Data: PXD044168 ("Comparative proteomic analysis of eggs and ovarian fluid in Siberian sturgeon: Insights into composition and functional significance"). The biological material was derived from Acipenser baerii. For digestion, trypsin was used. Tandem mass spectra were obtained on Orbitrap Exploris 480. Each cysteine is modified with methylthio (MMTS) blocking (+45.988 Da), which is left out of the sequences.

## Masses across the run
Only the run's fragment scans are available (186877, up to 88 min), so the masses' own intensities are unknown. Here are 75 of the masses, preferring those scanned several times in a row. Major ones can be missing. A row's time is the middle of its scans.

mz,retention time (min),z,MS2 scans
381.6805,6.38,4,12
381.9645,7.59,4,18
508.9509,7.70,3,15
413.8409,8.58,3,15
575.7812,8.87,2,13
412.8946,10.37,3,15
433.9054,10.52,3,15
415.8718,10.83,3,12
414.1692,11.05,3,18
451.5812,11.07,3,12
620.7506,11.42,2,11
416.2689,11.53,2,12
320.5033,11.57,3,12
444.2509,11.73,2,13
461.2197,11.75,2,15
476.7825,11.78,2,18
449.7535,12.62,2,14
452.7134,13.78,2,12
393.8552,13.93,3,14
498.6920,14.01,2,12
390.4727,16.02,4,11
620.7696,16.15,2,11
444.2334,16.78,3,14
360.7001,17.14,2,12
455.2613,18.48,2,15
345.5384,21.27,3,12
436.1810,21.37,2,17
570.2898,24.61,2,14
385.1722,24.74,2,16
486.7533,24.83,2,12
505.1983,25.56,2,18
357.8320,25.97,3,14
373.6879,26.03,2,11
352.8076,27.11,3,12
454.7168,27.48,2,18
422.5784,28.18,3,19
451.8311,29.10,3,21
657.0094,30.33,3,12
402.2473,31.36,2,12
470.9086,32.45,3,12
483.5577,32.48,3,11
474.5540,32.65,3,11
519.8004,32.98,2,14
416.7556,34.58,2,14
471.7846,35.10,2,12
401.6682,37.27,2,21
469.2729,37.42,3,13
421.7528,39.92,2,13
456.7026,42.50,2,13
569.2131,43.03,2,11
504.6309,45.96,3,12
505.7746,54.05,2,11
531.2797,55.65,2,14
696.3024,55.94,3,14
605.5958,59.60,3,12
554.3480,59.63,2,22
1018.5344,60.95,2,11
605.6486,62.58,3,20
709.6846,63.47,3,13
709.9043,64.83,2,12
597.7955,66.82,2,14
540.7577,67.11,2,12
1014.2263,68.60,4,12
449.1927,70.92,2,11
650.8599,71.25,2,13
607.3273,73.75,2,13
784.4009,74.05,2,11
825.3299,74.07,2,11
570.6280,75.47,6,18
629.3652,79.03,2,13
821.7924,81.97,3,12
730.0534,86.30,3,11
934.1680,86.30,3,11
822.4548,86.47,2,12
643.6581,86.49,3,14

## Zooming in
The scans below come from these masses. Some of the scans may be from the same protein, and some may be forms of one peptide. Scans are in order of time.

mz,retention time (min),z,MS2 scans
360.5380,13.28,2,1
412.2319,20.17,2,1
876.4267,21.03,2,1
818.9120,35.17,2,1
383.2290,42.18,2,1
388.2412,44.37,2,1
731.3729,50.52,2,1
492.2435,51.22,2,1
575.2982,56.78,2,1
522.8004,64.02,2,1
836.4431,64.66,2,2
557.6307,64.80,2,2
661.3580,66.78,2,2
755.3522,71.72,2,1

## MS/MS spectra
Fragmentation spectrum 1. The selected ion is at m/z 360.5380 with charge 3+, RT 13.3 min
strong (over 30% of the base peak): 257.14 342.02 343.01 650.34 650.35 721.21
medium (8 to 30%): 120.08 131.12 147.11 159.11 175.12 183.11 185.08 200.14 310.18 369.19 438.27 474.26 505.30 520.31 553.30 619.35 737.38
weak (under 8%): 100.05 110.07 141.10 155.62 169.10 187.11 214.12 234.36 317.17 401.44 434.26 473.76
Possible sequences:
* LQVSPDKYK picked at isotope +2 | near certain, 99%
Source protein: Solute carrier family 25 member 3 (EOD39_11220, A0A662YSJ2, Acipenser ruthenus)
Fragment annotation: 147.11: y(1), 310.18: y(2), 438.27: y(3), 553.30: y(4), 650.35: y(5), 737.38: y(6), 369.19: y(6)++, 317.17: y(5)-NH3++, 473.76: y(8)-H2O++, 474.26: y(8)-H2O++ M+1

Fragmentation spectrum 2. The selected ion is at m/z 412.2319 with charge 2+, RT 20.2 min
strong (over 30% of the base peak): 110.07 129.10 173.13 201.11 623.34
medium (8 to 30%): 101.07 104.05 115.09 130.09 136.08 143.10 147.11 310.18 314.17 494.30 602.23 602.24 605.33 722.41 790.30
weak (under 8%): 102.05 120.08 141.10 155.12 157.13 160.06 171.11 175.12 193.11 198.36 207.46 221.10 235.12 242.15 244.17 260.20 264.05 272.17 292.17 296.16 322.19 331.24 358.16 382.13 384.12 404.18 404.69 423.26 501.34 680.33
Possible sequences:
* TVEALYK | near certain, 98%
Source protein: Solute carrier family 25 member 3 (EOD39_11220, A0A662YSJ2, Acipenser ruthenus)
Fragment annotation: 147.11: y(1), 310.18: y(2), 423.26: y(3), 494.30: y(4), 623.34: y(5), 722.41: y(6), 129.10: y(1)-H2O, 130.09: y(1)-NH3, 292.17: y(2)-H2O, 605.33: y(5)-H2O, 173.13: a(2), 296.16: int EAL-H2O, 314.17: int EAL, 136.08: Imm-Y

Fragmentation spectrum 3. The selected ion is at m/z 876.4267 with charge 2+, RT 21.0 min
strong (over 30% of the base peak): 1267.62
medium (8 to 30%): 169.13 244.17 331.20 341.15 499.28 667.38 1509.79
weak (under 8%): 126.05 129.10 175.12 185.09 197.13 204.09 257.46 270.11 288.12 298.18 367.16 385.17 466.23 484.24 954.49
Possible sequences:
* ADTPVPSEADTPAPAPSK picked at isotope +1 | very likely, 90%
Source protein: Nascent polypeptide-associated complex subunit alpha, muscle-specific form (EOD39_19251, A0A444UYV3, Acipenser ruthenus)
Fragment annotation: 331.20: y(3), 667.38: y(7), 954.49: y(10), 1267.62: y(13), 288.12: b(3), 385.17: b(4), 484.24: b(5), 129.10: y(1)-H2O, 270.11: b(3)-H2O, 367.16: b(4)-H2O, 466.23: b(5)-H2O, 185.09: int PS, 197.13: int PV, 298.18: int TPV

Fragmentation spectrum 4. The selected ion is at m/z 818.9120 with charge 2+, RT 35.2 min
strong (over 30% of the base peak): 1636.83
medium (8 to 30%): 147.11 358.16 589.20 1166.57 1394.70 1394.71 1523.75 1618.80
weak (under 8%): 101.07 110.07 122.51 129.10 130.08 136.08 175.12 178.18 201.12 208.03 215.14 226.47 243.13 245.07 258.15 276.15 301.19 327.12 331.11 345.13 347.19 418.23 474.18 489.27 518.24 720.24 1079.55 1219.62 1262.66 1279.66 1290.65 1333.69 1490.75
Possible sequences: unidentified

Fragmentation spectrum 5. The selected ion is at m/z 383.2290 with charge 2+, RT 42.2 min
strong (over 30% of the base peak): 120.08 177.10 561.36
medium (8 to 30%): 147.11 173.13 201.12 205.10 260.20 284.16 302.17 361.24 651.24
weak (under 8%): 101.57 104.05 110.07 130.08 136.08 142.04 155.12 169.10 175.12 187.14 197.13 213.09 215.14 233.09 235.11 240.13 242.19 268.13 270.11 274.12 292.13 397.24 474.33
Possible sequences:
* GFSITIK | near certain, 99%
Source protein: Solute carrier family 25 member 3 (EOD39_11220, A0A662YSJ2, Acipenser ruthenus)
Fragment annotation: 147.11: y(1), 260.20: y(2), 361.24: y(3), 474.33: y(4), 561.36: y(5), 205.10: b(2), 292.13: b(3), 130.08: y(1)-NH3, 242.19: y(2)-H2O, 274.12: b(3)-H2O, 177.10: a(2), 173.13: int SI-CO, 187.14: int IT-CO, 197.13: int IT-H2O, 201.12: int SI, 215.14: int IT, 235.11: int FS, 302.17: int SIT, 120.08: Imm-F

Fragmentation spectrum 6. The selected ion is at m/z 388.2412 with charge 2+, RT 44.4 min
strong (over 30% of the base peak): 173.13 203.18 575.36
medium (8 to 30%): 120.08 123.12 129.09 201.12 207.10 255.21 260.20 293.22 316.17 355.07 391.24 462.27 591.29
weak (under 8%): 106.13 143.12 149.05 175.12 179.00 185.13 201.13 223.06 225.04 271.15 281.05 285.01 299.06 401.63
Possible sequences:
* TVLAMLK | likely, 75%
Source protein: Annexin (EOD39_0684, A0A444UNV2, Acipenser ruthenus), if the peptide is right
Fragment annotation: 260.20: y(2), 391.24: y(3), 462.27: y(4), 575.36: y(5), 201.12: b(2), 173.13: a(2), 185.13: int LA, 316.17: int LAM

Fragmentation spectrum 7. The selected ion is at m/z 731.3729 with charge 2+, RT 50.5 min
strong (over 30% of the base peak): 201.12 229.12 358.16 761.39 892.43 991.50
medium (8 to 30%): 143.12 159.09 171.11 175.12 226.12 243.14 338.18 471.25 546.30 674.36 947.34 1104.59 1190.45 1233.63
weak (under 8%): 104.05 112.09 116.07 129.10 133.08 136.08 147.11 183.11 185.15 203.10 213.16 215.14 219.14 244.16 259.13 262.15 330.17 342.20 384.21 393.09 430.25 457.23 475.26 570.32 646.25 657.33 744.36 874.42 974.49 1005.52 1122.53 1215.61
Possible sequences:
* DIELVMSQANVSR | near certain, 99%
Source protein: Nascent polypeptide-associated complex subunit alpha, muscle-specific form (EOD39_19251, A0A444UYV3, Acipenser ruthenus)
Fragment annotation: 175.12: y(1), 262.15: y(2), 475.26: y(4), 546.30: y(5), 674.36: y(6), 761.39: y(7), 892.43: y(8), 991.50: y(9), 1104.59: y(10), 1233.63: y(11), 229.12: b(2), 358.16: b(3), 471.25: b(4), 570.32: b(5), 744.36: y(7)-NH3, 874.42: y(8)-H2O, 1215.61: y(11)-H2O, 201.12: a(2), 330.17: a(3), 213.16: int LV, 215.14: int IE-CO, 243.14: int IE, 342.20: int ELV, 104.05: Imm-M, 112.09: Imm-R-NH3

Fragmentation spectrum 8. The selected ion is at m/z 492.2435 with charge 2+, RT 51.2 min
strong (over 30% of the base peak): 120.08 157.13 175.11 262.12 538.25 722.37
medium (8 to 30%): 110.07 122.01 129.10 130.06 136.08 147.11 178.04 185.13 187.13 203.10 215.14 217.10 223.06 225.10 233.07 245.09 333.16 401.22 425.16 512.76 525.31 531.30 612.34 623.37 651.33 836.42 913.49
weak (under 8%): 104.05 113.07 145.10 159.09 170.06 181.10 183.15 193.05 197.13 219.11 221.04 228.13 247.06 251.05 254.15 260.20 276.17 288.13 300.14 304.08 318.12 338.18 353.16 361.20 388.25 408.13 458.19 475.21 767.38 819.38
Possible sequences:
* FNAILCTR | near certain, 99%
Source protein: Annexin (EOD39_0684, A0A444UNV2, Acipenser ruthenus)
Fragment annotation: 276.17: y(2), 425.16: y(3), 538.25: y(4), 651.33: y(5), 722.37: y(6), 836.42: y(7), 262.12: b(2), 333.16: b(3), 408.13: y(3)-NH3, 819.38: y(7)-NH3, 245.09: b(2)-NH3, 223.06: int CT-CO, 251.05: int CT, 120.08: Imm-F

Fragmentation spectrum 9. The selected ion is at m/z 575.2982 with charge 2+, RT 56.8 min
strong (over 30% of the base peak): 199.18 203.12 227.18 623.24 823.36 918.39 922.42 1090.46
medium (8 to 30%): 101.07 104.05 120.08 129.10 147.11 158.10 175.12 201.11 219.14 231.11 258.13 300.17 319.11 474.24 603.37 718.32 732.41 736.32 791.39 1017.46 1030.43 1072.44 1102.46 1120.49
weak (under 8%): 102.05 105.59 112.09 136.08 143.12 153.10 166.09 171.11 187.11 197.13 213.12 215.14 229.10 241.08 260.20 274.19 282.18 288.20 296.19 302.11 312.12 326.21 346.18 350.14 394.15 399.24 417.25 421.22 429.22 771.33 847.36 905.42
Possible sequences:
* LLVSLCQGNR picked at isotope +1 | near certain, 99%
Source protein: Annexin (EOD39_0684, A0A444UNV2, Acipenser ruthenus)
Fragment annotation: 175.12: y(1), 346.18: y(3), 474.24: y(4), 623.24: y(5), 312.12: y(5)++, 736.32: y(6), 823.36: y(7), 922.42: y(8), 227.18: b(2), 199.18: a(2), 187.11: int VS, 101.07: Imm-Q, 112.09: Imm-R-NH3

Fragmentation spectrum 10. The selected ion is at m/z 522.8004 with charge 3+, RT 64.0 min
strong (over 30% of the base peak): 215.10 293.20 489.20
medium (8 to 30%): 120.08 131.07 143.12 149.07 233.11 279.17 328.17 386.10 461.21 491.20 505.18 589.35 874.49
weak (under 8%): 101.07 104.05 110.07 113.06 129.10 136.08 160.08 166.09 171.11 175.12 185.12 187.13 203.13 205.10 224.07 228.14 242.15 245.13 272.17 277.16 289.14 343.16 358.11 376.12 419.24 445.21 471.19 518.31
Possible sequences: none found

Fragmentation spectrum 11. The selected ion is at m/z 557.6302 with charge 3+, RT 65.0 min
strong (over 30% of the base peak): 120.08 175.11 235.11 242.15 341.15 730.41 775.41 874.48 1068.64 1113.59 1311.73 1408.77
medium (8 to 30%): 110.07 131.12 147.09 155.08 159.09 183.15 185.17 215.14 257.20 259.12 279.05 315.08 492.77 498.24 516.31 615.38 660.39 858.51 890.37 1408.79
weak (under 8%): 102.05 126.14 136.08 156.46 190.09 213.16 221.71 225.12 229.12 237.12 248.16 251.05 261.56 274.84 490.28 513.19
Possible sequences:
* DFPGADPLKDVEVLR | near certain, 99%
Source protein: Annexin (EOD39_0684, A0A444UNV2, Acipenser ruthenus)
Fragment annotation: 516.31: y(4), 615.38: y(5), 730.41: y(6), 858.51: y(7), 1068.64: y(9), 1311.73: y(12), 1408.77: y(13), 235.11: a(2), 341.15: int PGAD, 102.05: Imm-E, 120.08: Imm-F
Further peaks fit a co-eluting peptide: IQVDAVMALR/2 at m/z 558.32, with 242.15: b(2), 490.28: y(4), 660.39: y(6), 775.41: y(7), 874.48: y(8)

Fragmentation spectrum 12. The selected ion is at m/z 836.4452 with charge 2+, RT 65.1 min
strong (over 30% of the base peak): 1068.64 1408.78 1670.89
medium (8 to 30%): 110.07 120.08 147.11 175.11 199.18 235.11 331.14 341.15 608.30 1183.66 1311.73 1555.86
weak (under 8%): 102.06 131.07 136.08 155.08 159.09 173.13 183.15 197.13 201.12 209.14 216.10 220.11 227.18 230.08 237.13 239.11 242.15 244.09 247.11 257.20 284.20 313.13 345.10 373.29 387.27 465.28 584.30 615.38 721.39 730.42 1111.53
Possible sequences:
* DFPGADPLKDVEVLR picked at isotope +1 | near certain, 99%
Source protein: Annexin (EOD39_0684, A0A444UNV2, Acipenser ruthenus)
Fragment annotation: 387.27: y(3), 615.38: y(5), 730.42: y(6), 1068.64: y(9), 1183.66: y(10), 1311.73: y(12), 1408.78: y(13), 1555.86: y(14), 235.11: a(2), 1670.89: precursor, 155.08: int PG, 244.09: int GAD, 341.15: int PGAD, 120.08: Imm-F

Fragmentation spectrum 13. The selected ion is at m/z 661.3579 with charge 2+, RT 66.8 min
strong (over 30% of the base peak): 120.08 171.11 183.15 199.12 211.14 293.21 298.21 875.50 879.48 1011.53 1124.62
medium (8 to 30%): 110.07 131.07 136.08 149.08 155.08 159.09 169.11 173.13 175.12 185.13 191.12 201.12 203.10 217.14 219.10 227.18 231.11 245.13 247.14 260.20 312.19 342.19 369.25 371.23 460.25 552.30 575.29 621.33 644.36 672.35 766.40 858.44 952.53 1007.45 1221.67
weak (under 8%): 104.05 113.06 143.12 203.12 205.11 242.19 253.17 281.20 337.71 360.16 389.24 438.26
Possible sequences:
* TPIMLDVYELK | near certain, 99%
Source protein: Annexin (EOD39_0684, A0A444UNV2, Acipenser ruthenus)
Fragment annotation: 260.20: y(2), 389.24: y(3), 552.30: y(4), 766.40: y(6), 879.48: y(7), 312.19: b(3), 242.19: y(2)-H2O, 371.23: y(3)-H2O, 171.11: a(2), 342.19: int PIM, 104.05: Imm-M, 136.08: Imm-Y

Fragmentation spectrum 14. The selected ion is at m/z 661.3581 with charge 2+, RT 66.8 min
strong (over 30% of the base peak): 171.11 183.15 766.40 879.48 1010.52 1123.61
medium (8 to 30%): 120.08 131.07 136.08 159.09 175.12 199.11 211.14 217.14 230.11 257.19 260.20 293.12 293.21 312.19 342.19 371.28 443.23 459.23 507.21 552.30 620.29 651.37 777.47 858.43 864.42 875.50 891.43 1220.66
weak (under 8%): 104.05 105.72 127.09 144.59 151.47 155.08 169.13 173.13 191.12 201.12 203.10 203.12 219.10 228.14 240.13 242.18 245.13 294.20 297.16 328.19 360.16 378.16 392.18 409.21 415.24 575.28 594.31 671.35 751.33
The same precursor as scan 13 and at about the same time. Shared peaks include scan 13's b(3), y(2), y(4), y(6) and y(7).
Possible sequences:
* TPIMLDVYELK | near certain, 99%
Source protein: Annexin (EOD39_0684, A0A444UNV2, Acipenser ruthenus)
Fragment annotation: 260.20: y(2), 552.30: y(4), 651.37: y(5), 766.40: y(6), 879.48: y(7), 1010.52: y(8), 1123.61: y(9), 1220.66: y(10), 199.11: b(2), 312.19: b(3), 443.23: b(4), 671.35: b(6), 242.18: y(2)-H2O, 171.11: a(2), 415.24: a(4), 183.15: int PI-CO, 211.14: int PI, 217.14: int IM-CO, 245.13: int IM, 342.19: int PIM, 360.16: int MLD, 378.16: int DVY, 392.18: int VYE, 459.23: int MLDV, 507.21: int DVYE, 104.05: Imm-M, 136.08: Imm-Y

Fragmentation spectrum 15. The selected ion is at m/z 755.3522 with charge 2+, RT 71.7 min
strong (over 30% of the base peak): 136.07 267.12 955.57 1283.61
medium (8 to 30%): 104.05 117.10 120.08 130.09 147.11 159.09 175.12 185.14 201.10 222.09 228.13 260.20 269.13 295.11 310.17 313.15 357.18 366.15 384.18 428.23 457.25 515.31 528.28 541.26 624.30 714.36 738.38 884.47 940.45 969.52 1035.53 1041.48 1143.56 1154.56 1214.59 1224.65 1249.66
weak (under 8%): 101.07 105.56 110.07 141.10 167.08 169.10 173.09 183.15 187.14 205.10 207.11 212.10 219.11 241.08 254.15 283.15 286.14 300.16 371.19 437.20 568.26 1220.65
Possible sequences:
* MYAEEGIWAFYK picked at isotope +2 | near certain, 99%
Source protein: Solute carrier family 25 member 3 (EOD39_11220, A0A662YSJ2, Acipenser ruthenus)
Fragment annotation: 147.11: y(1), 310.17: y(2), 457.25: y(3), 528.28: y(4), 714.36: y(5), 884.47: y(7), 295.11: b(2), 366.15: b(3), 130.09: y(1)-NH3, 267.12: a(2), 428.23: int GIWA, 104.05: Imm-M, 120.08: Imm-F, 136.07: Imm-Y, 159.09: Imm-W

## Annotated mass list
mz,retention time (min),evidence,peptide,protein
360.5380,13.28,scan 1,LQVSPDKYK picked at isotope +2,Solute carrier family 25 member 3 (A0A662YSJ2)
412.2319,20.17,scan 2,TVEALYK,Solute carrier family 25 member 3 (A0A662YSJ2)
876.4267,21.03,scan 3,ADTPVPSEADTPAPAPSK picked at isotope +1,"Nascent polypeptide-associated complex subunit alpha, muscle-specific form (A0A444UYV3)"
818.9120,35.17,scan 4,unlabelled,-
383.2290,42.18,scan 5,GFSITIK,Solute carrier family 25 member 3 (A0A662YSJ2)
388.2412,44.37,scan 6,TVLAMLK (uncertain),"Annexin (A0A444UNV2), if the peptide is right"
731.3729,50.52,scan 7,DIELVMSQANVSR,"Nascent polypeptide-associated complex subunit alpha, muscle-specific form (A0A444UYV3)"
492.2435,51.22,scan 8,FNAILCTR,Annexin (A0A444UNV2)
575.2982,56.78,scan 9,LLVSLCQGNR picked at isotope +1,Annexin (A0A444UNV2)
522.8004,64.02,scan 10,unlabelled,-
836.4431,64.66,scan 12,DFPGADPLKDVEVLR picked at isotope +1,Annexin (A0A444UNV2)
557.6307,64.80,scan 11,DFPGADPLKDVEVLR,Annexin (A0A444UNV2)
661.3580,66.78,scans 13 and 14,TPIMLDVYELK,Annexin (A0A444UNV2)
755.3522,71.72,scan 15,MYAEEGIWAFYK picked at isotope +2,Solute carrier family 25 member 3 (A0A662YSJ2)

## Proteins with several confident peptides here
- Scans 1, 2, 5 and 15: 4 peptides of Solute carrier family 25 member 3 (EOD39_11220, A0A662YSJ2, Acipenser ruthenus). These scans cover residues 88-96, 101-107, 202-213 and 236-242 of its 345 residues.
- Scans 3 and 7: 2 peptides of Nascent polypeptide-associated complex subunit alpha, muscle-specific form (EOD39_19251, A0A444UYV3, Acipenser ruthenus). These scans cover residues 212-229 and 822-834 of its 857 residues.
- Scans 8, 9, 11, 12, 13 and 14: 4 peptides of Annexin (EOD39_0684, A0A444UNV2, Acipenser ruthenus). These scans cover residues 240-254, 316-326, 381-390 and 423-430 of its 556 residues. Scan 6 may belong here too.